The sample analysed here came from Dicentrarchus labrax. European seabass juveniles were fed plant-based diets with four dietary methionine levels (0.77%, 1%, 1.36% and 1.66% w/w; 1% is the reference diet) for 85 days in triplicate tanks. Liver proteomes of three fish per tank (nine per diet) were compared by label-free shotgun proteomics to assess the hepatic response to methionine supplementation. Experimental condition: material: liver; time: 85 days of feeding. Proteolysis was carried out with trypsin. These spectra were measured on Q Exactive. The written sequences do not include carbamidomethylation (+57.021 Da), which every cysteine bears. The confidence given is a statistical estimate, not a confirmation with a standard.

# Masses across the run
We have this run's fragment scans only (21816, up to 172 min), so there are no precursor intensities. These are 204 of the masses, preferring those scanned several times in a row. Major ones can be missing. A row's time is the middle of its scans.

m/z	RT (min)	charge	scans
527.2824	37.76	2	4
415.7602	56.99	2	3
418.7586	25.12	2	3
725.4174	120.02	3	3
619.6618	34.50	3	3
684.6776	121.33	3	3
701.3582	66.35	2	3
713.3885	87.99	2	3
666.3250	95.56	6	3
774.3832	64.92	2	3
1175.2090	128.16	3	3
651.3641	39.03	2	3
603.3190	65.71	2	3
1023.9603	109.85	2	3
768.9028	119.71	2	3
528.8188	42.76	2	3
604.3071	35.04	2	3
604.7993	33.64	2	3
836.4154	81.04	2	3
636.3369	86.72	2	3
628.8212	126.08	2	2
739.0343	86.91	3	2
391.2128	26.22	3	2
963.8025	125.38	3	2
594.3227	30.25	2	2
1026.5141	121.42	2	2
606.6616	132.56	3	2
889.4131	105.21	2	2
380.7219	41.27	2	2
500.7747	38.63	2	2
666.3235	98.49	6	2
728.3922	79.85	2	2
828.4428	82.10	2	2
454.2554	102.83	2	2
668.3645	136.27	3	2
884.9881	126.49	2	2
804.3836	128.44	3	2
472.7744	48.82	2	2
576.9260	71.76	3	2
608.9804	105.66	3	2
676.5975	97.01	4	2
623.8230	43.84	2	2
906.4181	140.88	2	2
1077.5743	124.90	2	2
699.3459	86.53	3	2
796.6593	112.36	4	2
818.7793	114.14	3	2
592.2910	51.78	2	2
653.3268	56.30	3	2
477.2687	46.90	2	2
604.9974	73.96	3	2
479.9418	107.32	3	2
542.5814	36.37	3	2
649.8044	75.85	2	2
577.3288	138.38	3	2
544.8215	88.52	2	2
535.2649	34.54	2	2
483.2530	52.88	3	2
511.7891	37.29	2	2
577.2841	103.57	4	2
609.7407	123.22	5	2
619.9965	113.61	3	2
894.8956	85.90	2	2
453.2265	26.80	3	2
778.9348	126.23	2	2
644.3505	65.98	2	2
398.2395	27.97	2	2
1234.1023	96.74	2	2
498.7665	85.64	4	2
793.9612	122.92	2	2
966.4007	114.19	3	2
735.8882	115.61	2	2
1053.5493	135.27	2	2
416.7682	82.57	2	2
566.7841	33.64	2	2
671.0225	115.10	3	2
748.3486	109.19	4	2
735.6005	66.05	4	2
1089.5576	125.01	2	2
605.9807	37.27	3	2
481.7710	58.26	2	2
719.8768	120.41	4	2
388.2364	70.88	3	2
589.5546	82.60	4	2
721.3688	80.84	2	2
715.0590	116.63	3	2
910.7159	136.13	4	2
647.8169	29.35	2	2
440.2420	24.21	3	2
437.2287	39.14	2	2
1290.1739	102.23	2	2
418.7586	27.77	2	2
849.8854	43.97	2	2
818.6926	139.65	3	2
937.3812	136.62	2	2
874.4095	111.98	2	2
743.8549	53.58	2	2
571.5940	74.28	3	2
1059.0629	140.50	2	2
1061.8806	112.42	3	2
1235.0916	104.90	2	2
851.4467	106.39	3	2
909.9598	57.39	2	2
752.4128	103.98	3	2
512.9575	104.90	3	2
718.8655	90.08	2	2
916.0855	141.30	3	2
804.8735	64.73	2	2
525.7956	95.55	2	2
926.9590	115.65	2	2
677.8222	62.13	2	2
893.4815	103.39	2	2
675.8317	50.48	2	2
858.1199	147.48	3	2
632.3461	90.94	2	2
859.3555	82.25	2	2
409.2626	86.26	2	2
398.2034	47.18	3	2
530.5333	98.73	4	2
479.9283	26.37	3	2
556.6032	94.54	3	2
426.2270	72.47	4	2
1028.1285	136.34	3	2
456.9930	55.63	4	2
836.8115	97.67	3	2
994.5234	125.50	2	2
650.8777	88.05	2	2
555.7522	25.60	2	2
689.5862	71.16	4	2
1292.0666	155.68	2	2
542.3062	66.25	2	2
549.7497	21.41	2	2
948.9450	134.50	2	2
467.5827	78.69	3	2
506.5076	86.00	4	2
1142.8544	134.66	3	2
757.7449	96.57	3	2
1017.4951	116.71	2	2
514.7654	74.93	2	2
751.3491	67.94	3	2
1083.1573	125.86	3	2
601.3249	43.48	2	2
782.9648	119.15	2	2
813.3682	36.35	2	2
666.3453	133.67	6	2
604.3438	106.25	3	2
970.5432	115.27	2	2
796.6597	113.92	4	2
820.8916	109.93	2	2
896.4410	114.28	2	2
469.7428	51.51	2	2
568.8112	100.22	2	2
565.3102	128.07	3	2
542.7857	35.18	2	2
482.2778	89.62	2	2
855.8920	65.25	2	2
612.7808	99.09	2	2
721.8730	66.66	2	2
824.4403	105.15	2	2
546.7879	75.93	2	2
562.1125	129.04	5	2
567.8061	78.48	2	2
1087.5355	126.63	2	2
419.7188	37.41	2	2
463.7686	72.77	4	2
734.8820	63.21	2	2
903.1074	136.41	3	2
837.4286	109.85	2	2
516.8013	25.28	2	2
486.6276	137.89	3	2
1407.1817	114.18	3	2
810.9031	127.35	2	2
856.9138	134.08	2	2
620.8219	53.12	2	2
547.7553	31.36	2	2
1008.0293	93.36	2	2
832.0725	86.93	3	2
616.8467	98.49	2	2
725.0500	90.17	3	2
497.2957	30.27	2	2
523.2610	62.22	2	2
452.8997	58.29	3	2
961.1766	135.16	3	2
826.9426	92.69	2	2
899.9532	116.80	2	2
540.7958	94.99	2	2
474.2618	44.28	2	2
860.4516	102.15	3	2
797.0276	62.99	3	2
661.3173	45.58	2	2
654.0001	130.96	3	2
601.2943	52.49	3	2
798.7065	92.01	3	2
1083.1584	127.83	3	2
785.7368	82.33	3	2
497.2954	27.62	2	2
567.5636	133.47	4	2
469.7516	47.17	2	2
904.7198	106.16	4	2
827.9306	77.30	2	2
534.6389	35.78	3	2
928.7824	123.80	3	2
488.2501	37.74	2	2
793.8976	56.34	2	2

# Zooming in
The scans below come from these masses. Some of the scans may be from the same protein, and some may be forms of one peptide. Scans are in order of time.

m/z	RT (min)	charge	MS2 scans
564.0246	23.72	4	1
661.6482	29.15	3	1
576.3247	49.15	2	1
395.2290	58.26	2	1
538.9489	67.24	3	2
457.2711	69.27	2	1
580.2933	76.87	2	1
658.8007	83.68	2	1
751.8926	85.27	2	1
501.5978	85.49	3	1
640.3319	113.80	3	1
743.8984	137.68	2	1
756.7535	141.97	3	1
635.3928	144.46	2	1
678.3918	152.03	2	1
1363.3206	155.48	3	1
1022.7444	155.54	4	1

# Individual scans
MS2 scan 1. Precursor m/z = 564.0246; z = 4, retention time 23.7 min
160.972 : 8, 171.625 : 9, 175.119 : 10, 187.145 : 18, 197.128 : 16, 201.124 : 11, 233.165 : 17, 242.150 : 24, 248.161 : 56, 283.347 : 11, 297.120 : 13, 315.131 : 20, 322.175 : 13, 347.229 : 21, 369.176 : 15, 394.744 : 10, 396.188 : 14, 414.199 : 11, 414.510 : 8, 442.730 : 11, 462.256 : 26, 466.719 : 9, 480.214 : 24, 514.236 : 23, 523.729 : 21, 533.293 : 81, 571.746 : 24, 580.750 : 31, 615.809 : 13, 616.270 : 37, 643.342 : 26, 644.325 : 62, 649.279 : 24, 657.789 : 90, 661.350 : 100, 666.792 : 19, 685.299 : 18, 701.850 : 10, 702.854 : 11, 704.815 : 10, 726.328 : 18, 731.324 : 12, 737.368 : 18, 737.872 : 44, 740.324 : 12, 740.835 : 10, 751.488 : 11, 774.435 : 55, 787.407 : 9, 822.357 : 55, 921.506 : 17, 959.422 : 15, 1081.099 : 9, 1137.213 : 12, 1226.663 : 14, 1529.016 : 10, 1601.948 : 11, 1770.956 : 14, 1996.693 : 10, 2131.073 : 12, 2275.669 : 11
Peptide call: NRQDNGHHSNATFIQADVTK
Est. probability: 99%
Next best: nothing close
Interpreted peaks:
160.972 : 8 (none), 171.625 : 9 (none), 175.119 : 10 (none), 187.145 : 18 (none), 197.128 : 16 (none), 201.124 : 11 (int(VT)), 233.165 : 17 (none), 242.150 : 24 (int(IQ)), 248.161 : 56 (y2), 283.347 : 11 (none), 297.120 : 13 (none), 315.131 : 20 (int(QAD)), 322.175 : 13 (y6-H2O²⁺), 347.229 : 21 (y3), 369.176 : 15 (none), 394.744 : 10 (none), 396.188 : 14 (none), 414.199 : 11 (int(QADV)), 414.510 : 8 (none), 442.730 : 11 (none), 462.256 : 26 (y4), 466.719 : 9 (none), 480.214 : 24 (b8²⁺), 514.236 : 23 (b4), 523.729 : 21 (b9²⁺), 533.293 : 81 (y5), 571.746 : 24 (b10-H2O²⁺), 580.750 : 31 (b10²⁺), 615.809 : 13 (none), 616.270 : 37 (b11²⁺), 643.342 : 26 (y6-H2O), 644.325 : 62 (y6-NH3), 649.279 : 24 (none), 657.789 : 90 (b12-H2O²⁺), 661.350 : 100 (y6), 666.792 : 19 (b12²⁺), 685.299 : 18 (b6), 701.850 : 10 (none), 702.854 : 11 (none), 704.815 : 10 (none), 726.328 : 18 (none), 731.324 : 12 (b13-H2O²⁺), 737.368 : 18 (none), 737.872 : 44 (none), 740.324 : 12 (b13²⁺), 740.835 : 10 (none), 751.488 : 11 (none), 774.435 : 55 (y7), 787.407 : 9 (none), 822.357 : 55 (b7), 921.506 : 17 (y8), 959.422 : 15 (b8), 1081.099 : 9 (none), 1137.213 : 12 (none), 1226.663 : 14 (none), 1529.016 : 10 (none), 1601.948 : 11 (none), 1770.956 : 14 (none), 1996.693 : 10 (none), 2131.073 : 12 (none), 2275.669 : 11 (none)

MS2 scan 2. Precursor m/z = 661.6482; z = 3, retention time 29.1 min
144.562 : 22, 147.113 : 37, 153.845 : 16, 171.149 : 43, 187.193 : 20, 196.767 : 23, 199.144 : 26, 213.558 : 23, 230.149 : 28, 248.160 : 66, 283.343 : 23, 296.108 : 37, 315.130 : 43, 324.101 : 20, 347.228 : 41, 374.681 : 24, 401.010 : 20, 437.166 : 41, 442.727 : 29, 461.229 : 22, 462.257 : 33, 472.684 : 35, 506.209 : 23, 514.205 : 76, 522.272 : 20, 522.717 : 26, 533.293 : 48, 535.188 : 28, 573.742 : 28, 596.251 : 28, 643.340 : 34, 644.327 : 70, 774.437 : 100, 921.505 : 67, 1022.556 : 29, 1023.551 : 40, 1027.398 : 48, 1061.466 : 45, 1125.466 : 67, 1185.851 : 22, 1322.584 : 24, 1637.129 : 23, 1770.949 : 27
Against scan 1, this peptide measures about 270.15 Da lighter. Recurring here: that scan's y2, y3, y4, y5, y7 and y8.
Peptide call: QDNGHHSNATFIQADVTK
Est. probability: 99%
Next best: nothing close
Interpreted peaks:
144.562 : 22 (none), 147.113 : 37 (y1), 153.845 : 16 (none), 171.149 : 43 (none), 187.193 : 20 (none), 196.767 : 23 (none), 199.144 : 26 (none), 213.558 : 23 (none), 230.149 : 28 (y2-H2O), 248.160 : 66 (y2), 283.343 : 23 (none), 296.108 : 37 (none), 315.130 : 43 (int(QAD)), 324.101 : 20 (none), 347.228 : 41 (y3), 374.681 : 24 (none), 401.010 : 20 (none), 437.166 : 41 (b8-NH3²⁺), 442.727 : 29 (none), 461.229 : 22 (none), 462.257 : 33 (y4), 472.684 : 35 (b9-NH3²⁺), 506.209 : 23 (none), 514.205 : 76 (none), 522.272 : 20 (none), 522.717 : 26 (b10-H2O²⁺), 533.293 : 48 (y5), 535.188 : 28 (b5-NH3), 573.742 : 28 (none), 596.251 : 28 (b11-H2O²⁺), 643.340 : 34 (y6-H2O), 644.327 : 70 (y6-NH3), 774.437 : 100 (y7), 921.505 : 67 (y8), 1022.556 : 29 (y9), 1023.551 : 40 (none), 1027.398 : 48 (none), 1061.466 : 45 (none), 1125.466 : 67 (none), 1185.851 : 22 (none), 1322.584 : 24 (b12), 1637.129 : 23 (none), 1770.949 : 27 (none)

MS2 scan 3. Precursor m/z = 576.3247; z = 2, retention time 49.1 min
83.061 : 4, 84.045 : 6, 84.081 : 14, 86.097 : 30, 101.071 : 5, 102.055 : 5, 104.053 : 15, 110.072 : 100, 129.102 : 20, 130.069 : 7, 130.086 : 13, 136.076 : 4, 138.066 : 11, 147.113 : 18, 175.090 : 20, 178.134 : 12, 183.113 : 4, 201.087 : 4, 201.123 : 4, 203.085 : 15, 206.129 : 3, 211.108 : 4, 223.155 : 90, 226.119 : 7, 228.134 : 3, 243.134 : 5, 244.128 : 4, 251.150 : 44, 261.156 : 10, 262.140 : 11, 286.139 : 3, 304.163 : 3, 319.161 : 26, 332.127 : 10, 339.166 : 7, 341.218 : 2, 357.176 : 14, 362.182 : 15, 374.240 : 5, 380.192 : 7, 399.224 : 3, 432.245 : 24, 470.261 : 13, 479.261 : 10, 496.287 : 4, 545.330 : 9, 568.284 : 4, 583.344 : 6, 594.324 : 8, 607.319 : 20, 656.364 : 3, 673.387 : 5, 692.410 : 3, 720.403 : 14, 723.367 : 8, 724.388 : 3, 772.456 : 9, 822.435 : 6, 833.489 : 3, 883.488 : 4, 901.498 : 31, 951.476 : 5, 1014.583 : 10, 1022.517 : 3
Peptide call: HIEVQILGDK
Est. probability: 99%
Next best: nothing close
Interpreted peaks:
83.061 : 4 (none), 84.045 : 6 (E-H2O immonium), 84.081 : 14 (K-NH3 immonium), 86.097 : 30 (L/I immonium), 101.071 : 5 (Q immonium), 102.055 : 5 (E immonium), 104.053 : 15 (none), 110.072 : 100 (H immonium), 129.102 : 20 (y1-H2O), 130.069 : 7 (none), 130.086 : 13 (y1-NH3), 136.076 : 4 (none), 138.066 : 11 (none), 147.113 : 18 (y1), 175.090 : 20 (none), 178.134 : 12 (none), 183.113 : 4 (none), 201.087 : 4 (none), 201.123 : 4 (none), 203.085 : 15 (none), 206.129 : 3 (none), 211.108 : 4 (none), 223.155 : 90 (a2), 226.119 : 7 (none), 228.134 : 3 (int(VQ)), 243.134 : 5 (int(IE)), 244.128 : 4 (y2-H2O), 251.150 : 44 (b2), 261.156 : 10 (none), 262.140 : 11 (y2), 286.139 : 3 (int(LGD)), 304.163 : 3 (b5²⁺), 319.161 : 26 (y3), 332.127 : 10 (none), 339.166 : 7 (int(EVQ-H2O)), 341.218 : 2 (int(VQI)), 357.176 : 14 (int(EVQ)), 362.182 : 15 (b3-H2O), 374.240 : 5 (none), 380.192 : 7 (b3), 399.224 : 3 (int(ILGD)), 432.245 : 24 (y4), 470.261 : 13 (int(IEVQ)), 479.261 : 10 (b4), 496.287 : 4 (none), 545.330 : 9 (y5), 568.284 : 4 (none), 583.344 : 6 (none), 594.324 : 8 (none), 607.319 : 20 (b5), 656.364 : 3 (y6-NH3), 673.387 : 5 (y6), 692.410 : 3 (a6), 720.403 : 14 (b6), 723.367 : 8 (none), 724.388 : 3 (none), 772.456 : 9 (y7), 822.435 : 6 (none), 833.489 : 3 (b7), 883.488 : 4 (y8-H2O), 901.498 : 31 (y8), 951.476 : 5 (none), 1014.583 : 10 (y9), 1022.517 : 3 (none)

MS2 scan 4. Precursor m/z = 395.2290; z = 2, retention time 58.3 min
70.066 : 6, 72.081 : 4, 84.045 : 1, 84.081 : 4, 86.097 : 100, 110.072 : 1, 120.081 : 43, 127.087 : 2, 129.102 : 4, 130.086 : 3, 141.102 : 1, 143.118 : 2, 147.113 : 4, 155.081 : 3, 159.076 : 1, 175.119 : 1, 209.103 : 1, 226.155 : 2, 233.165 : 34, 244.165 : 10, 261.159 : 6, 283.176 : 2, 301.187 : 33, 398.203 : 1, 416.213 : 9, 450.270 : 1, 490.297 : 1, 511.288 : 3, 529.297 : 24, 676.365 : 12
Peptide call: LFLDGPK
Est. probability: 99%
Next best: nothing close
Interpreted peaks:
70.066 : 6 (P immonium), 72.081 : 4 (none), 84.045 : 1 (none), 84.081 : 4 (K-NH3 immonium), 86.097 : 100 (L/I immonium), 110.072 : 1 (none), 120.081 : 43 (F immonium), 127.087 : 2 (int(GP-CO)), 129.102 : 4 (y1-H2O), 130.086 : 3 (y1-NH3), 141.102 : 1 (none), 143.118 : 2 (none), 147.113 : 4 (y1), 155.081 : 3 (int(GP)), 159.076 : 1 (none), 175.119 : 1 (none), 209.103 : 1 (none), 226.155 : 2 (y2-H2O), 233.165 : 34 (a2), 244.165 : 10 (y2), 261.159 : 6 (b2), 283.176 : 2 (y3-H2O), 301.187 : 33 (y3), 398.203 : 1 (y4-H2O), 416.213 : 9 (y4), 450.270 : 1 (none), 490.297 : 1 (none), 511.288 : 3 (y5-H2O), 529.297 : 24 (y5), 676.365 : 12 (y6)

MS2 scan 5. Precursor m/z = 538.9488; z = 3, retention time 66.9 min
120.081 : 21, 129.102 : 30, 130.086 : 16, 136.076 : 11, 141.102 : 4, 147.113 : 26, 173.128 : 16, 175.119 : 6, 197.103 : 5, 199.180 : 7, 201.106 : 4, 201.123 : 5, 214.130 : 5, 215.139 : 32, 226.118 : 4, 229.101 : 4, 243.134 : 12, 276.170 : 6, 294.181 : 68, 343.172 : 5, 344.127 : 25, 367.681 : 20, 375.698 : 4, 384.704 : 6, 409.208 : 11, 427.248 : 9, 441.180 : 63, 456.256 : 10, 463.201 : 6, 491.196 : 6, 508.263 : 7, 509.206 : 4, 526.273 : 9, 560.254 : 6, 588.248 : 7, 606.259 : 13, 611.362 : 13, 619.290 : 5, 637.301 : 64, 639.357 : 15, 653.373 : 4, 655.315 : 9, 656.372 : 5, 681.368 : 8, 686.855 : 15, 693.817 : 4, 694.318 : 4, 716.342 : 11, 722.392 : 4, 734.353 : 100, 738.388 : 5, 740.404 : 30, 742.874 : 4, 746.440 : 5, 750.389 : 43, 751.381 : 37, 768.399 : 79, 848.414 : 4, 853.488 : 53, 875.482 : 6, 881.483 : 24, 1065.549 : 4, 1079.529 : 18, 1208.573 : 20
Peptide call: IEGRPGASLPPMDFK
Est. probability: 99%
Next best: nothing close
Interpreted peaks:
120.081 : 21 (F immonium), 129.102 : 30 (y1-H2O), 130.086 : 16 (y1-NH3), 136.076 : 11 (none), 141.102 : 4 (none), 147.113 : 26 (y1), 173.128 : 16 (int(SL-CO)), 175.119 : 6 (none), 197.103 : 5 (none), 199.180 : 7 (none), 201.106 : 4 (int(PM-CO)), 201.123 : 5 (int(SL)), 214.130 : 5 (int(GR)), 215.139 : 32 (a2), 226.118 : 4 (int(PGA)), 229.101 : 4 (int(PM)), 243.134 : 12 (b2), 276.170 : 6 (y2-H2O), 294.181 : 68 (y2), 343.172 : 5 (int(EGR)), 344.127 : 25 (int(PMD)), 367.681 : 20 (y6²⁺), 375.698 : 4 (b8-H2O²⁺), 384.704 : 6 (b8²⁺), 409.208 : 11 (y3), 427.248 : 9 (none), 441.180 : 63 (int(PPMD)), 456.256 : 10 (b4), 463.201 : 6 (none), 491.196 : 6 (int(PMDF)), 508.263 : 7 (none), 509.206 : 4 (none), 526.273 : 9 (none), 560.254 : 6 (none), 588.248 : 7 (int(PPMDF)), 606.259 : 13 (none), 611.362 : 13 (none), 619.290 : 5 (y5-H2O), 637.301 : 64 (y5), 639.357 : 15 (none), 653.373 : 4 (a7), 655.315 : 9 (none), 656.372 : 5 (none), 681.368 : 8 (b7), 686.855 : 15 (y13²⁺), 693.817 : 4 (none), 694.318 : 4 (none), 716.342 : 11 (y6-H2O), 722.392 : 4 (none), 734.353 : 100 (y6), 738.388 : 5 (none), 740.404 : 30 (a8), 742.874 : 4 (none), 746.440 : 5 (none), 750.389 : 43 (b8-H2O), 751.381 : 37 (y14²⁺), 768.399 : 79 (b8), 848.414 : 4 (none), 853.488 : 53 (a9), 875.482 : 6 (none), 881.483 : 24 (b9), 1065.549 : 4 (none), 1079.529 : 18 (none), 1208.573 : 20 (none)

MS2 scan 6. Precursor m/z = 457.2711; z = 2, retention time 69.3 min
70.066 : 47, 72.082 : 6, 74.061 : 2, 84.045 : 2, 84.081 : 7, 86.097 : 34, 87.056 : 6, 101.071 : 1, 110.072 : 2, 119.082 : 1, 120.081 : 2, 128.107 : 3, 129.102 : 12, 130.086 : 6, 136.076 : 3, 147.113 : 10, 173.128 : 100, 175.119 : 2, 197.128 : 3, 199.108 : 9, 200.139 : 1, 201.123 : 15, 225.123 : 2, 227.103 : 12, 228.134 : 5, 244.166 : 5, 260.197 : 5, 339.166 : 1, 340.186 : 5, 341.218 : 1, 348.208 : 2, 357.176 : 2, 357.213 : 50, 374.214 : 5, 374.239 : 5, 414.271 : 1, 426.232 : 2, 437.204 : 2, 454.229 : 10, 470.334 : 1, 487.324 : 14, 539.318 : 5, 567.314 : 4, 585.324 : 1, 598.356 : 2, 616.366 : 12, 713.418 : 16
Peptide call: SLPELNLK
Est. probability: 99%
Next best: nothing close
Interpreted peaks:
70.066 : 47 (P immonium), 72.082 : 6 (none), 74.061 : 2 (none), 84.045 : 2 (E-H2O immonium), 84.081 : 7 (K-NH3 immonium), 86.097 : 34 (L/I immonium), 87.056 : 6 (N immonium), 101.071 : 1 (none), 110.072 : 2 (none), 119.082 : 1 (none), 120.081 : 2 (none), 128.107 : 3 (none), 129.102 : 12 (y1-H2O), 130.086 : 6 (y1-NH3), 136.076 : 3 (none), 147.113 : 10 (y1), 173.128 : 100 (a2), 175.119 : 2 (none), 197.128 : 3 (none), 199.108 : 9 (int(PE-CO)), 200.139 : 1 (int(LN-CO)), 201.123 : 15 (b2), 225.123 : 2 (none), 227.103 : 12 (int(PE)), 228.134 : 5 (int(LN)), 244.166 : 5 (y4²⁺), 260.197 : 5 (y2), 339.166 : 1 (int(ELN-H2O)), 340.186 : 5 (int(LPE)), 341.218 : 1 (int(LNL)), 348.208 : 2 (y6-H2O²⁺), 357.176 : 2 (int(ELN)), 357.213 : 50 (y6²⁺), 374.214 : 5 (none), 374.239 : 5 (y3), 414.271 : 1 (none), 426.232 : 2 (none), 437.204 : 2 (none), 454.229 : 10 (int(PELN)), 470.334 : 1 (none), 487.324 : 14 (y4), 539.318 : 5 (none), 567.314 : 4 (int(PELNL)), 585.324 : 1 (none), 598.356 : 2 (y5-H2O), 616.366 : 12 (y5), 713.418 : 16 (y6)

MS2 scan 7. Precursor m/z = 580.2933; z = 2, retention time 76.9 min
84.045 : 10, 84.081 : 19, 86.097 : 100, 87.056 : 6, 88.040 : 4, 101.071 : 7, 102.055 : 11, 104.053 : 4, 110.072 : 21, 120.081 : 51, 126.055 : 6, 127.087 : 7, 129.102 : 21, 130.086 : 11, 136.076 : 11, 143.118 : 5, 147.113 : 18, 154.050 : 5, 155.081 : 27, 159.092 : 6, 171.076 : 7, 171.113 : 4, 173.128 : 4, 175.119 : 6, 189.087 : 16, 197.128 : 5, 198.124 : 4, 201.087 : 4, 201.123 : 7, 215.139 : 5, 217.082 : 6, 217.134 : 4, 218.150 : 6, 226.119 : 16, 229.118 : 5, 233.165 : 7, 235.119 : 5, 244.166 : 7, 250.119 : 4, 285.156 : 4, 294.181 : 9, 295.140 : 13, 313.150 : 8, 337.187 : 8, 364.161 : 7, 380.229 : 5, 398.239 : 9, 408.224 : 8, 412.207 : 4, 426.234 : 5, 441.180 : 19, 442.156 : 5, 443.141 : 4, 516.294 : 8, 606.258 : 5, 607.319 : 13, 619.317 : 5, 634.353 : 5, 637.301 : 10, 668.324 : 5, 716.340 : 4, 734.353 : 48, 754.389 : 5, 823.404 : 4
Against scan 5, the neutral mass is about 455.25 Da lighter. Recurring here: scan 5's y1, y2, y5 and y6. Moved by the same mass: that scan's b7 to 226.119 (b3 here), b8 to 313.150 (b4 here), b9 to 426.234 (b5 here).
Peptide call: PGASLPPMDFK
Est. probability: 99%
Next best: nothing close
Interpreted peaks:
84.045 : 10 (none), 84.081 : 19 (K-NH3 immonium), 86.097 : 100 (L/I immonium), 87.056 : 6 (none), 88.040 : 4 (D immonium), 101.071 : 7 (none), 102.055 : 11 (none), 104.053 : 4 (M immonium), 110.072 : 21 (none), 120.081 : 51 (F immonium), 126.055 : 6 (none), 127.087 : 7 (a2), 129.102 : 21 (y1-H2O), 130.086 : 11 (y1-NH3), 136.076 : 11 (none), 143.118 : 5 (none), 147.113 : 18 (y1), 154.050 : 5 (none), 155.081 : 27 (b2), 159.092 : 6 (none), 171.076 : 7 (none), 171.113 : 4 (none), 173.128 : 4 (int(SL-CO)), 175.119 : 6 (none), 189.087 : 16 (none), 197.128 : 5 (none), 198.124 : 4 (a3), 201.087 : 4 (none), 201.123 : 7 (int(SL)), 215.139 : 5 (none), 217.082 : 6 (none), 217.134 : 4 (none), 218.150 : 6 (none), 226.119 : 16 (b3), 229.118 : 5 (none), 233.165 : 7 (none), 235.119 : 5 (none), 244.166 : 7 (none), 250.119 : 4 (none), 285.156 : 4 (a4), 294.181 : 9 (y2), 295.140 : 13 (b4-H2O), 313.150 : 8 (b4), 337.187 : 8 (none), 364.161 : 7 (none), 380.229 : 5 (none), 398.239 : 9 (a5), 408.224 : 8 (b5-H2O), 412.207 : 4 (none), 426.234 : 5 (b5), 441.180 : 19 (int(PPMD)), 442.156 : 5 (none), 443.141 : 4 (none), 516.294 : 8 (none), 606.258 : 5 (none), 607.319 : 13 (none), 619.317 : 5 (none), 634.353 : 5 (none), 637.301 : 10 (y5), 668.324 : 5 (none), 716.340 : 4 (y6-H2O), 734.353 : 48 (y6), 754.389 : 5 (none), 823.404 : 4 (none)

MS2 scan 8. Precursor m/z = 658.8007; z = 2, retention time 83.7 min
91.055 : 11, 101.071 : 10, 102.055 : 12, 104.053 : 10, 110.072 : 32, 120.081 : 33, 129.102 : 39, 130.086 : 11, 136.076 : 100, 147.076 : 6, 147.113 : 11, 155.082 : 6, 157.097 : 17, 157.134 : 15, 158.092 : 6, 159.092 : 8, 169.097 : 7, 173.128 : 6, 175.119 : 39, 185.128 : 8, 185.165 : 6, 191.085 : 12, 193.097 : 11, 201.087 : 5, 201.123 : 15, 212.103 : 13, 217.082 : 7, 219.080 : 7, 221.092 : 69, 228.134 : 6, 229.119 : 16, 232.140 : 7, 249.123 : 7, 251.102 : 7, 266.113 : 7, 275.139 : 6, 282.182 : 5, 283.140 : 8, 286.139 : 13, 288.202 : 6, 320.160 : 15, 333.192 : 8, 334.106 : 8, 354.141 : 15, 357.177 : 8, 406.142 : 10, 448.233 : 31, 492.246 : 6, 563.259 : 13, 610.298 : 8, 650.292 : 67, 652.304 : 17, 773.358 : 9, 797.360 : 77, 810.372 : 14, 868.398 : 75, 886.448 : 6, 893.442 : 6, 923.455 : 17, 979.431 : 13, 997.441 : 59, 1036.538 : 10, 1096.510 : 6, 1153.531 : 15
Peptide call: YGVEAFSDCLR
Est. probability: 99%
Next best: nothing close
Interpreted peaks:
91.055 : 11 (none), 101.071 : 10 (none), 102.055 : 12 (E immonium), 104.053 : 10 (none), 110.072 : 32 (none), 120.081 : 33 (F immonium), 129.102 : 39 (int(GV-CO)), 130.086 : 11 (none), 136.076 : 100 (Y immonium), 147.076 : 6 (none), 147.113 : 11 (none), 155.082 : 6 (none), 157.097 : 17 (int(GV)), 157.134 : 15 (none), 158.092 : 6 (y1-NH3), 159.092 : 8 (none), 169.097 : 7 (none), 173.128 : 6 (none), 175.119 : 39 (y1), 185.128 : 8 (none), 185.165 : 6 (none), 191.085 : 12 (none), 193.097 : 11 (a2), 201.087 : 5 (int(EA)), 201.123 : 15 (int(VE-CO)), 212.103 : 13 (none), 217.082 : 7 (none), 219.080 : 7 (none), 221.092 : 69 (b2), 228.134 : 6 (none), 229.119 : 16 (int(VE)), 232.140 : 7 (none), 249.123 : 7 (none), 251.102 : 7 (none), 266.113 : 7 (none), 275.139 : 6 (none), 282.182 : 5 (none), 283.140 : 8 (none), 286.139 : 13 (int(GVE)), 288.202 : 6 (y2), 320.160 : 15 (b3), 333.192 : 8 (none), 334.106 : 8 (none), 354.141 : 15 (none), 357.177 : 8 (int(GVEA)), 406.142 : 10 (none), 448.233 : 31 (y3), 492.246 : 6 (none), 563.259 : 13 (y4), 610.298 : 8 (none), 650.292 : 67 (y5), 652.304 : 17 (none), 773.358 : 9 (none), 797.360 : 77 (y6), 810.372 : 14 (none), 868.398 : 75 (y7), 886.448 : 6 (none), 893.442 : 6 (none), 923.455 : 17 (none), 979.431 : 13 (y8-H2O), 997.441 : 59 (y8), 1036.538 : 10 (none), 1096.510 : 6 (y9), 1153.531 : 15 (y10)

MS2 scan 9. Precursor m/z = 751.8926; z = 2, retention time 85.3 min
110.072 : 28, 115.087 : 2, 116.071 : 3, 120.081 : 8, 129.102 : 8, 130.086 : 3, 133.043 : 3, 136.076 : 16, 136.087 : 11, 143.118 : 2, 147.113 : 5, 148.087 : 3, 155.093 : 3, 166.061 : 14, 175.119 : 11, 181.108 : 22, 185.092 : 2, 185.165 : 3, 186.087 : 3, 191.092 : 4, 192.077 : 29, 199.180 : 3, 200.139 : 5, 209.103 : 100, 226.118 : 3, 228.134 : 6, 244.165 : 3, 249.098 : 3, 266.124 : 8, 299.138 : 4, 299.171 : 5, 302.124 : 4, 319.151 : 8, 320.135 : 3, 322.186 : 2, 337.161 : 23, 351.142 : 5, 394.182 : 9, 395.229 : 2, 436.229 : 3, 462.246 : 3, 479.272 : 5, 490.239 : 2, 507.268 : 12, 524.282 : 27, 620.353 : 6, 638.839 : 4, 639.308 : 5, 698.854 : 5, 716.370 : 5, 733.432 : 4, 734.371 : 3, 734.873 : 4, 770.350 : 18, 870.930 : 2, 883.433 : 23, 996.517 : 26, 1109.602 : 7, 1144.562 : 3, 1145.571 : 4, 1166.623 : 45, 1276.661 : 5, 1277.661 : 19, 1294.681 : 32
Peptide call: AHQGLLLMDTTFR
Est. probability: 99%
Next best: nothing close
Interpreted peaks:
110.072 : 28 (H immonium), 115.087 : 2 (none), 116.071 : 3 (none), 120.081 : 8 (F immonium), 129.102 : 8 (none), 130.086 : 3 (none), 133.043 : 3 (none), 136.076 : 16 (none), 136.087 : 11 (none), 143.118 : 2 (none), 147.113 : 5 (none), 148.087 : 3 (none), 155.093 : 3 (none), 166.061 : 14 (none), 175.119 : 11 (y1), 181.108 : 22 (a2), 185.092 : 2 (none), 185.165 : 3 (none), 186.087 : 3 (int(QG)), 191.092 : 4 (b2-H2O), 192.077 : 29 (none), 199.180 : 3 (none), 200.139 : 5 (none), 209.103 : 100 (b2), 226.118 : 3 (none), 228.134 : 6 (none), 244.165 : 3 (none), 249.098 : 3 (none), 266.124 : 8 (int(HQ)), 299.138 : 4 (none), 299.171 : 5 (int(QGL)), 302.124 : 4 (none), 319.151 : 8 (b3-H2O), 320.135 : 3 (b3-NH3), 322.186 : 2 (y2), 337.161 : 23 (b3), 351.142 : 5 (none), 394.182 : 9 (b4), 395.229 : 2 (none), 436.229 : 3 (int(HQGL)), 462.246 : 3 (none), 479.272 : 5 (a5), 490.239 : 2 (b5-NH3), 507.268 : 12 (b5), 524.282 : 27 (y4), 620.353 : 6 (b6), 638.839 : 4 (y11-H2O²⁺), 639.308 : 5 (y5), 698.854 : 5 (none), 716.370 : 5 (y12²⁺), 733.432 : 4 (b7), 734.371 : 3 (none), 734.873 : 4 (none), 770.350 : 18 (y6), 870.930 : 2 (none), 883.433 : 23 (y7), 996.517 : 26 (y8), 1109.602 : 7 (y9), 1144.562 : 3 (none), 1145.571 : 4 (none), 1166.623 : 45 (y10), 1276.661 : 5 (y11-H2O), 1277.661 : 19 (y11-NH3), 1294.681 : 32 (y11)

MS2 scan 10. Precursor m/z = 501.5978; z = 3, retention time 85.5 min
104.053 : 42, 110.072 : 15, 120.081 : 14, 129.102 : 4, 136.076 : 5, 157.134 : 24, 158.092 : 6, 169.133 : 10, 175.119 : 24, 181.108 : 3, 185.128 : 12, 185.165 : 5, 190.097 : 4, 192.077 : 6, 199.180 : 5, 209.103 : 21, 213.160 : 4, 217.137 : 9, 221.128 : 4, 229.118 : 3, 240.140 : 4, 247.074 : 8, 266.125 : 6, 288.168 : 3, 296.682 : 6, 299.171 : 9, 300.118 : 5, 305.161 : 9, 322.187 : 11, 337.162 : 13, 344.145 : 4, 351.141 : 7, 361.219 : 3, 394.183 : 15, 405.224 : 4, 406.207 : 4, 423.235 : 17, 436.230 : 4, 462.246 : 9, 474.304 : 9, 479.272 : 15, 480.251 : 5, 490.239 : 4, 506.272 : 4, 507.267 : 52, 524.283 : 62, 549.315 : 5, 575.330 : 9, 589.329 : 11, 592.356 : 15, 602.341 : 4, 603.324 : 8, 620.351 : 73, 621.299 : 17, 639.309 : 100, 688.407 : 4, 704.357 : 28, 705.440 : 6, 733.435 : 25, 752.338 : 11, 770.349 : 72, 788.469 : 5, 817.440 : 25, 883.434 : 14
Same neutral mass as scan 9, at another charge and at about the same time. Shared peaks include scan 9's b6, b7, y1, y2, y4, y5, y6 and y7.
Peptide call: AHQGLLLMDTTFR
Est. probability: 99%
Next best: nothing close
Interpreted peaks:
104.053 : 42 (M immonium), 110.072 : 15 (H immonium), 120.081 : 14 (F immonium), 129.102 : 4 (none), 136.076 : 5 (none), 157.134 : 24 (none), 158.092 : 6 (y1-NH3), 169.133 : 10 (none), 175.119 : 24 (y1), 181.108 : 3 (a2), 185.128 : 12 (none), 185.165 : 5 (none), 190.097 : 4 (none), 192.077 : 6 (none), 199.180 : 5 (none), 209.103 : 21 (b2), 213.160 : 4 (none), 217.137 : 9 (none), 221.128 : 4 (none), 229.118 : 3 (none), 240.140 : 4 (none), 247.074 : 8 (int(MD)), 266.125 : 6 (int(HQ)), 288.168 : 3 (none), 296.682 : 6 (none), 299.171 : 9 (int(QGL)), 300.118 : 5 (none), 305.161 : 9 (y2-NH3), 322.187 : 11 (y2), 337.162 : 13 (b3), 344.145 : 4 (none), 351.141 : 7 (none), 361.219 : 3 (none), 394.183 : 15 (b4), 405.224 : 4 (y3-H2O), 406.207 : 4 (y3-NH3), 423.235 : 17 (y3), 436.230 : 4 (int(HQGL)), 462.246 : 9 (none), 474.304 : 9 (none), 479.272 : 15 (a5), 480.251 : 5 (none), 490.239 : 4 (b5-NH3), 506.272 : 4 (y4-H2O), 507.267 : 52 (b5), 524.283 : 62 (y4), 549.315 : 5 (none), 575.330 : 9 (none), 589.329 : 11 (none), 592.356 : 15 (a6), 602.341 : 4 (b6-H2O), 603.324 : 8 (b6-NH3), 620.351 : 73 (b6), 621.299 : 17 (y5-H2O), 639.309 : 100 (y5), 688.407 : 4 (none), 704.357 : 28 (none), 705.440 : 6 (a7), 733.435 : 25 (b7), 752.338 : 11 (y6-H2O), 770.349 : 72 (y6), 788.469 : 5 (none), 817.440 : 25 (none), 883.434 : 14 (y7)

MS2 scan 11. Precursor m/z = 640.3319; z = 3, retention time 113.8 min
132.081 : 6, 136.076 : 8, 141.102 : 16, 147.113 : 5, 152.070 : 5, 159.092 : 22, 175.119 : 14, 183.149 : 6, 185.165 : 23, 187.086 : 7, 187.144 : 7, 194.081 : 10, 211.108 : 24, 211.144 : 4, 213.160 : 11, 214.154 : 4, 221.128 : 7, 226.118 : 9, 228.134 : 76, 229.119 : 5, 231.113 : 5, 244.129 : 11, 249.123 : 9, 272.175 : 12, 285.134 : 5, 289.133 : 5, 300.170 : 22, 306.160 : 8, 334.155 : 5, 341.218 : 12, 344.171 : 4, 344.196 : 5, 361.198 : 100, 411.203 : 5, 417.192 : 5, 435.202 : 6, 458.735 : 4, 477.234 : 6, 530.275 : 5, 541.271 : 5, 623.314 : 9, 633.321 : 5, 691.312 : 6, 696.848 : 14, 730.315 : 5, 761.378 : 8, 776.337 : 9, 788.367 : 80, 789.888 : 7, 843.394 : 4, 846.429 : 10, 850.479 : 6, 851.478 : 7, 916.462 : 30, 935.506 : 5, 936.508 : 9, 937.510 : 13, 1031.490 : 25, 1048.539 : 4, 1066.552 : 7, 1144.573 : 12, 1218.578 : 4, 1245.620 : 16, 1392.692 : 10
Peptide call: no confident match

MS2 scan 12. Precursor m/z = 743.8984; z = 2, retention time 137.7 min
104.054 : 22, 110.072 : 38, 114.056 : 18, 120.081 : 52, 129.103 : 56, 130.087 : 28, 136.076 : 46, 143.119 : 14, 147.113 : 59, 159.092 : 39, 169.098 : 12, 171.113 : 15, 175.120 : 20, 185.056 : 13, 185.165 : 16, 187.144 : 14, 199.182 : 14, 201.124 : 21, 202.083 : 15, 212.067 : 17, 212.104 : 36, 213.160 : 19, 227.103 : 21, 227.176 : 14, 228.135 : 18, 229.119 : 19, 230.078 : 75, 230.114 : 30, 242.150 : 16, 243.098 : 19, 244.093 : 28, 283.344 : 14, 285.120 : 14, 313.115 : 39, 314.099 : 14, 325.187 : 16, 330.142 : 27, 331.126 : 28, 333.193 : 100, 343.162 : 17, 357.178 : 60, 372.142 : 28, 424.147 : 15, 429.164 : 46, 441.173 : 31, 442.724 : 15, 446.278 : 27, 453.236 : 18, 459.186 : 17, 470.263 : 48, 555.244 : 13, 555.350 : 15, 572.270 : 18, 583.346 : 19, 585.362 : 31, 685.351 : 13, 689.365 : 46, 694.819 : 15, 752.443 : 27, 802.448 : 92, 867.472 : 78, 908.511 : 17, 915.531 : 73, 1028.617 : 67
Peptide call: DNTQLLINEIWK
Est. probability: 99%
Next best: nothing close
Interpreted peaks:
104.054 : 22 (none), 110.072 : 38 (none), 114.056 : 18 (none), 120.081 : 52 (none), 129.103 : 56 (y1-H2O), 130.087 : 28 (y1-NH3), 136.076 : 46 (none), 143.119 : 14 (none), 147.113 : 59 (y1), 159.092 : 39 (W immonium), 169.098 : 12 (none), 171.113 : 15 (none), 175.120 : 20 (none), 185.056 : 13 (none), 185.165 : 16 (none), 187.144 : 14 (none), 199.182 : 14 (int(LL-CO)), 201.124 : 21 (none), 202.083 : 15 (a2), 212.067 : 17 (b2-H2O), 212.104 : 36 (int(TQ-H2O)), 213.160 : 19 (none), 227.103 : 21 (none), 227.176 : 14 (int(LL)), 228.135 : 18 (int(IN)), 229.119 : 19 (none), 230.078 : 75 (b2), 230.114 : 30 (int(TQ)), 242.150 : 16 (int(QL)), 243.098 : 19 (none), 244.093 : 28 (int(NE)), 283.344 : 14 (none), 285.120 : 14 (none), 313.115 : 39 (b3-H2O), 314.099 : 14 (b3-NH3), 325.187 : 16 (none), 330.142 : 27 (none), 331.126 : 28 (b3), 333.193 : 100 (y2), 343.162 : 17 (none), 357.178 : 60 (int(INE)), 372.142 : 28 (none), 424.147 : 15 (none), 429.164 : 46 (none), 441.173 : 31 (b4-H2O), 442.724 : 15 (none), 446.278 : 27 (y3), 453.236 : 18 (none), 459.186 : 17 (b4), 470.263 : 48 (int(LINE)), 555.244 : 13 (b5-NH3), 555.350 : 15 (none), 572.270 : 18 (b5), 583.346 : 19 (none), 585.362 : 31 (none), 685.351 : 13 (b6), 689.365 : 46 (y5), 694.819 : 15 (none), 752.443 : 27 (none), 802.448 : 92 (y6), 867.472 : 78 (none), 908.511 : 17 (none), 915.531 : 73 (y7), 1028.617 : 67 (y8)

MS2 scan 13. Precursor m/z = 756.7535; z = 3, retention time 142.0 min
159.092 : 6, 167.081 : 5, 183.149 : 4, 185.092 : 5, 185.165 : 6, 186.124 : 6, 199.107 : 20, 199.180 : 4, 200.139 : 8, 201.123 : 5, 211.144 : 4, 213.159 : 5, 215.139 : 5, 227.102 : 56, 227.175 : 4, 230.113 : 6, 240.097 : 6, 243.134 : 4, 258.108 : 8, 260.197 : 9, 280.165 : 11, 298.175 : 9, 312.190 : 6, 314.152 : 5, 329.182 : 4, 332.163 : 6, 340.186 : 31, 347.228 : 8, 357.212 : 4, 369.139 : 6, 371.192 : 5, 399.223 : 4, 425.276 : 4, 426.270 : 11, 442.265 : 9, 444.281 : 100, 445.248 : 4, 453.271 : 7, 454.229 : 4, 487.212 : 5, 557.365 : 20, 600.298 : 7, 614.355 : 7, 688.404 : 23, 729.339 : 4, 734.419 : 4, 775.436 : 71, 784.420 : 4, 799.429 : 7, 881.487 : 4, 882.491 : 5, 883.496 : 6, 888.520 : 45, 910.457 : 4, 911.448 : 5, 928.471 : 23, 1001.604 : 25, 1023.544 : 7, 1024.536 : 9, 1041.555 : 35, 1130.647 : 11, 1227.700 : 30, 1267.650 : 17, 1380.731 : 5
Peptide call: AKELTQQELPEILSMLPSLK
Est. probability: 99%
Next best: nothing close
Interpreted peaks:
159.092 : 6 (none), 167.081 : 5 (int(PS-H2O)), 183.149 : 4 (int(LP-CO)), 185.092 : 5 (int(PS)), 185.165 : 6 (none), 186.124 : 6 (none), 199.107 : 20 (int(PE-CO)), 199.180 : 4 (int(IL-CO)), 200.139 : 8 (b2), 201.123 : 5 (int(LS)), 211.144 : 4 (int(LP)), 213.159 : 5 (none), 215.139 : 5 (int(LT)), 227.102 : 56 (int(PE)), 227.175 : 4 (int(IL)), 230.113 : 6 (int(TQ)), 240.097 : 6 (int(QE-H2O)), 243.134 : 4 (int(EL)), 258.108 : 8 (int(QE)), 260.197 : 9 (y2), 280.165 : 11 (int(LPS-H2O)), 298.175 : 9 (int(LPS)), 312.190 : 6 (none), 314.152 : 5 (int(LSM-H2O)), 329.182 : 4 (b3), 332.163 : 6 (int(LSM)), 340.186 : 31 (int(ELP)), 347.228 : 8 (y3), 357.212 : 4 (none), 369.139 : 6 (none), 371.192 : 5 (int(QEL)), 399.223 : 4 (none), 425.276 : 4 (none), 426.270 : 11 (y4-H2O), 442.265 : 9 (b4), 444.281 : 100 (y4), 445.248 : 4 (int(ILSM)), 453.271 : 7 (int(LPEI)), 454.229 : 4 (none), 487.212 : 5 (int(TQQE)), 557.365 : 20 (y5), 600.298 : 7 (none), 614.355 : 7 (y11²⁺), 688.404 : 23 (y6), 729.339 : 4 (none), 734.419 : 4 (none), 775.436 : 71 (y7), 784.420 : 4 (none), 799.429 : 7 (b7), 881.487 : 4 (none), 882.491 : 5 (none), 883.496 : 6 (none), 888.520 : 45 (y8), 910.457 : 4 (b8-H2O), 911.448 : 5 (b8-NH3), 928.471 : 23 (b8), 1001.604 : 25 (y9), 1023.544 : 7 (b9-H2O), 1024.536 : 9 (b9-NH3), 1041.555 : 35 (b9), 1130.647 : 11 (y10), 1227.700 : 30 (y11), 1267.650 : 17 (b11), 1380.731 : 5 (b12)

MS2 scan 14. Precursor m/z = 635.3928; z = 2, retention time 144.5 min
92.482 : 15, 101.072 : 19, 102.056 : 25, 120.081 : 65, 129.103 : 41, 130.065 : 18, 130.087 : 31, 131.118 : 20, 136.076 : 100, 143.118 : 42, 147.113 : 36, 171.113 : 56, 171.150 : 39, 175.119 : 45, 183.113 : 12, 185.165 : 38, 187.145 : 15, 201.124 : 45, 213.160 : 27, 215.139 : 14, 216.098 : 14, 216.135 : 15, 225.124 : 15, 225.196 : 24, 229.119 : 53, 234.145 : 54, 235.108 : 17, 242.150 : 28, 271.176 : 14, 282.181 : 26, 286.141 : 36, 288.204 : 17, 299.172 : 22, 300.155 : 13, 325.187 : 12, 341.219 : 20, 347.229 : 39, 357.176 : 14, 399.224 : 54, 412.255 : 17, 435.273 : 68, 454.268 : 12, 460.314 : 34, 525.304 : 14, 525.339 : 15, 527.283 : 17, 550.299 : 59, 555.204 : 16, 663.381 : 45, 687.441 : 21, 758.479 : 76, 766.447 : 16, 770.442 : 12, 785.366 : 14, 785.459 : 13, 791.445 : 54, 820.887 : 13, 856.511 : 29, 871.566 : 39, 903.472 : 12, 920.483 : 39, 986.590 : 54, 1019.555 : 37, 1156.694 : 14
Peptide call: LGLDLANLLLSK
Est. probability: 99%
Next best: nothing close
Interpreted peaks:
92.482 : 15 (none), 101.072 : 19 (none), 102.056 : 25 (none), 120.081 : 65 (none), 129.103 : 41 (y1-H2O), 130.065 : 18 (none), 130.087 : 31 (y1-NH3), 131.118 : 20 (none), 136.076 : 100 (none), 143.118 : 42 (a2), 147.113 : 36 (y1), 171.113 : 56 (b2), 171.150 : 39 (none), 175.119 : 45 (none), 183.113 : 12 (none), 185.165 : 38 (none), 187.145 : 15 (none), 201.124 : 45 (none), 213.160 : 27 (none), 215.139 : 14 (none), 216.098 : 14 (none), 216.135 : 15 (y2-H2O), 225.124 : 15 (none), 225.196 : 24 (none), 229.119 : 53 (none), 234.145 : 54 (y2), 235.108 : 17 (none), 242.150 : 28 (none), 271.176 : 14 (none), 282.181 : 26 (none), 286.141 : 36 (int(GLD)), 288.204 : 17 (none), 299.172 : 22 (int(LAN)), 300.155 : 13 (int(DLA)), 325.187 : 12 (none), 341.219 : 20 (int(NLL)), 347.229 : 39 (y3), 357.176 : 14 (none), 399.224 : 54 (b4), 412.255 : 17 (int(LANL)), 435.273 : 68 (none), 454.268 : 12 (none), 460.314 : 34 (y4), 525.304 : 14 (none), 525.339 : 15 (none), 527.283 : 17 (none), 550.299 : 59 (none), 555.204 : 16 (none), 663.381 : 45 (none), 687.441 : 21 (y6), 758.479 : 76 (y7), 766.447 : 16 (none), 770.442 : 12 (none), 785.366 : 14 (none), 785.459 : 13 (none), 791.445 : 54 (none), 820.887 : 13 (none), 856.511 : 29 (none), 871.566 : 39 (y8), 903.472 : 12 (none), 920.483 : 39 (none), 986.590 : 54 (y9), 1019.555 : 37 (none), 1156.694 : 14 (y11)

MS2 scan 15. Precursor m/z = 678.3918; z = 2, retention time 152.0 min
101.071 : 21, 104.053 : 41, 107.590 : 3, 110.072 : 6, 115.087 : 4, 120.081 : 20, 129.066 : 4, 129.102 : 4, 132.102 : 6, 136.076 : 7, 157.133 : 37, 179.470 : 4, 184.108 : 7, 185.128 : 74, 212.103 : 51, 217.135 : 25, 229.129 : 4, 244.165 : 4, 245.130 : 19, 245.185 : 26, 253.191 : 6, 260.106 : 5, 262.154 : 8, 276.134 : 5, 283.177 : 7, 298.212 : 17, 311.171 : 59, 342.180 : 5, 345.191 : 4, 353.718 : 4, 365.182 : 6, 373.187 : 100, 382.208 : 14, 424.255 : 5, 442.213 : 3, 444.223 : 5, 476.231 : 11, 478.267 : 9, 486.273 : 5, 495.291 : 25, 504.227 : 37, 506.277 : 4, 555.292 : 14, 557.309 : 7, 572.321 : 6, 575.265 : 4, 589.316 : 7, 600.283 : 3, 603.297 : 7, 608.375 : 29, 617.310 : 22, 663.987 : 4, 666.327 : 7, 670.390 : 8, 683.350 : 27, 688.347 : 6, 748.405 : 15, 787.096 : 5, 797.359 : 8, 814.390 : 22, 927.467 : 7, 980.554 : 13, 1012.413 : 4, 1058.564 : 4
Peptide call: ALIPNVPFQMLL
Est. probability: 99%
Next best: nothing close
Interpreted peaks:
101.071 : 21 (Q immonium), 104.053 : 41 (M immonium), 107.590 : 3 (none), 110.072 : 6 (none), 115.087 : 4 (none), 120.081 : 20 (F immonium), 129.066 : 4 (none), 129.102 : 4 (none), 132.102 : 6 (y1), 136.076 : 7 (none), 157.133 : 37 (a2), 179.470 : 4 (none), 184.108 : 7 (none), 185.128 : 74 (b2), 212.103 : 51 (none), 217.135 : 25 (none), 229.129 : 4 (none), 244.165 : 4 (none), 245.130 : 19 (none), 245.185 : 26 (y2), 253.191 : 6 (none), 260.106 : 5 (none), 262.154 : 8 (none), 276.134 : 5 (none), 283.177 : 7 (none), 298.212 : 17 (b3), 311.171 : 59 (int(PNV)), 342.180 : 5 (none), 345.191 : 4 (none), 353.718 : 4 (none), 365.182 : 6 (none), 373.187 : 100 (int(PFQ)), 382.208 : 14 (none), 424.255 : 5 (int(IPNV)), 442.213 : 3 (none), 444.223 : 5 (none), 476.231 : 11 (none), 478.267 : 9 (none), 486.273 : 5 (y4-H2O), 495.291 : 25 (none), 504.227 : 37 (int(PFQM)), 506.277 : 4 (none), 555.292 : 14 (int(PNVPF)), 557.309 : 7 (none), 572.321 : 6 (none), 575.265 : 4 (none), 589.316 : 7 (none), 600.283 : 3 (none), 603.297 : 7 (none), 608.375 : 29 (b6), 617.310 : 22 (int(PFQML)), 663.987 : 4 (none), 666.327 : 7 (none), 670.390 : 8 (none), 683.350 : 27 (int(PNVPFQ)), 688.347 : 6 (none), 748.405 : 15 (y6), 787.096 : 5 (none), 797.359 : 8 (none), 814.390 : 22 (none), 927.467 : 7 (none), 980.554 : 13 (b9), 1012.413 : 4 (none), 1058.564 : 4 (y9)

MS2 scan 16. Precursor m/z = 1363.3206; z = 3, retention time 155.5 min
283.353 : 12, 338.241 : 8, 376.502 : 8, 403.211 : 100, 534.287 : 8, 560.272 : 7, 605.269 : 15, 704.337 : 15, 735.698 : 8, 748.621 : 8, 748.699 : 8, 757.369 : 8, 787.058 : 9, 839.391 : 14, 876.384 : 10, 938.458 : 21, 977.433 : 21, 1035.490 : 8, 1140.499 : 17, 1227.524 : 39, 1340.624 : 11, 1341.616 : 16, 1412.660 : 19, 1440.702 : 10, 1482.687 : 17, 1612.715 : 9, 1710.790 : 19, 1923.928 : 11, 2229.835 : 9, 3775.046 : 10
Peptide call: VFDSLNYVPNMLLGMEAAGAAGGVVEAAISYTGDVSDPMR
Est. probability: 90%
Next best: nothing close
Interpreted peaks:
283.353 : 12 (none), 338.241 : 8 (none), 376.502 : 8 (none), 403.211 : 100 (y3), 534.287 : 8 (none), 560.272 : 7 (none), 605.269 : 15 (y5), 704.337 : 15 (y6), 735.698 : 8 (none), 748.621 : 8 (none), 748.699 : 8 (none), 757.369 : 8 (none), 787.058 : 9 (none), 839.391 : 14 (b7), 876.384 : 10 (y8), 938.458 : 21 (b8), 977.433 : 21 (y9), 1035.490 : 8 (none), 1140.499 : 17 (y10), 1227.524 : 39 (y11), 1340.624 : 11 (y12), 1341.616 : 16 (y12 M+1), 1412.660 : 19 (none), 1440.702 : 10 (none), 1482.687 : 17 (y14), 1612.715 : 9 (none), 1710.790 : 19 (y16), 1923.928 : 11 (y19), 2229.835 : 9 (none), 3775.046 : 10 (none)

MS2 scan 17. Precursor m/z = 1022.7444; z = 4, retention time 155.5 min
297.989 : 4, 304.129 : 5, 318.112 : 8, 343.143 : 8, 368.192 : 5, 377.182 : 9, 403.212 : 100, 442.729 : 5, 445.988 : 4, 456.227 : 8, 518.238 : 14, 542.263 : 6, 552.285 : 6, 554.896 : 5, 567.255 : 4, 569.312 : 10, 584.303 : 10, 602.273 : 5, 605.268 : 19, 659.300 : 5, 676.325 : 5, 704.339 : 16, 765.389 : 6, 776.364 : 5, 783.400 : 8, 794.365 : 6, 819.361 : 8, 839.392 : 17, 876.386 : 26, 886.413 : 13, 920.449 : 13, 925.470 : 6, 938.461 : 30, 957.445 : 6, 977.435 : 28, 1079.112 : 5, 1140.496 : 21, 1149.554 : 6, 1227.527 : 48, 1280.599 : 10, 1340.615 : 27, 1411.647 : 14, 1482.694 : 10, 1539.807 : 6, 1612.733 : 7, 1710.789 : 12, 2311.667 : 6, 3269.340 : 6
The same neutral mass as scan 16, at another charge and at about the same time. Shared peaks include scan 16's y6, y8, y9, y10, y11, y12, y14 and y16.
Peptide call: VFDSLNYVPNMLLGMEAAGAAGGVVEAAISYTGDVSDPMR
Est. probability: 90%
Next best: nothing close
Interpreted peaks:
297.989 : 4 (none), 304.129 : 5 (none), 318.112 : 8 (int(GME)), 343.143 : 8 (int(PNM)), 368.192 : 5 (none), 377.182 : 9 (int(NYV)), 403.212 : 100 (y3), 442.729 : 5 (none), 445.988 : 4 (none), 456.227 : 8 (int(PNML)), 518.238 : 14 (y4), 542.263 : 6 (none), 552.285 : 6 (none), 554.896 : 5 (none), 567.255 : 4 (none), 569.312 : 10 (int(PNMLL)), 584.303 : 10 (none), 602.273 : 5 (none), 605.268 : 19 (y5), 659.300 : 5 (b6-NH3), 676.325 : 5 (b6), 704.339 : 16 (y6), 765.389 : 6 (none), 776.364 : 5 (none), 783.400 : 8 (none), 794.365 : 6 (none), 819.361 : 8 (y7), 839.392 : 17 (b7), 876.386 : 26 (y8), 886.413 : 13 (none), 920.449 : 13 (b8-H2O), 925.470 : 6 (none), 938.461 : 30 (b8), 957.445 : 6 (none), 977.435 : 28 (y9), 1079.112 : 5 (none), 1140.496 : 21 (y10), 1149.554 : 6 (b10), 1227.527 : 48 (y11), 1280.599 : 10 (b11), 1340.615 : 27 (y12), 1411.647 : 14 (y13), 1482.694 : 10 (y14), 1539.807 : 6 (none), 1612.733 : 7 (none), 1710.789 : 12 (y16), 2311.667 : 6 (none), 3269.340 : 6 (none)

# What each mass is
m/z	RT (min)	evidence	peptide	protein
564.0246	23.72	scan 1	NRQDNGHHSNATFIQADVTK	pmt
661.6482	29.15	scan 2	QDNGHHSNATFIQADVTK	pmt
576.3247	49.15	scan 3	HIEVQILGDK	Pyruvate carboxylase (A0A8C4HME9)
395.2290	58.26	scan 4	LFLDGPK	Pyruvate carboxylase (A0A8C4HME9)
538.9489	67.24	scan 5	IEGRPGASLPPMDFK	Pyruvate carboxylase (A0A8C4HME9)
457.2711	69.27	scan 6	SLPELNLK	Pyruvate carboxylase (A0A8C4HME9)
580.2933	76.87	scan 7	PGASLPPMDFK	Pyruvate carboxylase (A0A8C4HME9)
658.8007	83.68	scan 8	YGVEAFSDCLR	BDH1
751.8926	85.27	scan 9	AHQGLLLMDTTFR	Pyruvate carboxylase (A0A8C4HME9)
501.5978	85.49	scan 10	AHQGLLLMDTTFR	Pyruvate carboxylase (A0A8C4HME9)
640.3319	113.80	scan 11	not assigned	-
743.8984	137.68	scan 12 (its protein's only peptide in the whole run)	DNTQLLINEIWK	Ribosome biogenesis regulatory protein (A0A8C4DNX3) (rests on one peptide)
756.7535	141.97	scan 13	AKELTQQELPEILSMLPSLK	pmt
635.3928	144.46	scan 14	LGLDLANLLLSK	Porphobilinogen deaminase (A0A8C4DY75)
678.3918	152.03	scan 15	ALIPNVPFQMLL	Pyruvate carboxylase (A0A8C4HME9)
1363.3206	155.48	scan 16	VFDSLNYVPNMLLGMEAAGAAGGVVEAAISYTGDVSDPMR	Pyruvate carboxylase (A0A8C4HME9)
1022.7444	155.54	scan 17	VFDSLNYVPNMLLGMEAAGAAGGVVEAAISYTGDVSDPMR	Pyruvate carboxylase (A0A8C4HME9)

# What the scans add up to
- Scans 1, 2 and 13: 3 peptides of phosphoethanolamine N-methyltransferase (pmt, A0A8C4F0C1). These scans cover residues 34-53 and 91-110 of its 496 residues.
- Scans 3, 4, 5, 6, 7, 9, 10, 15, 16 and 17: 8 peptides of Pyruvate carboxylase (LOC127379184, A0A8C4HME9). These scans cover residues 262-271, 374-381, 577-589, 650-661, 694-733, 992-1006 and 1055-1061 of its 1197 residues.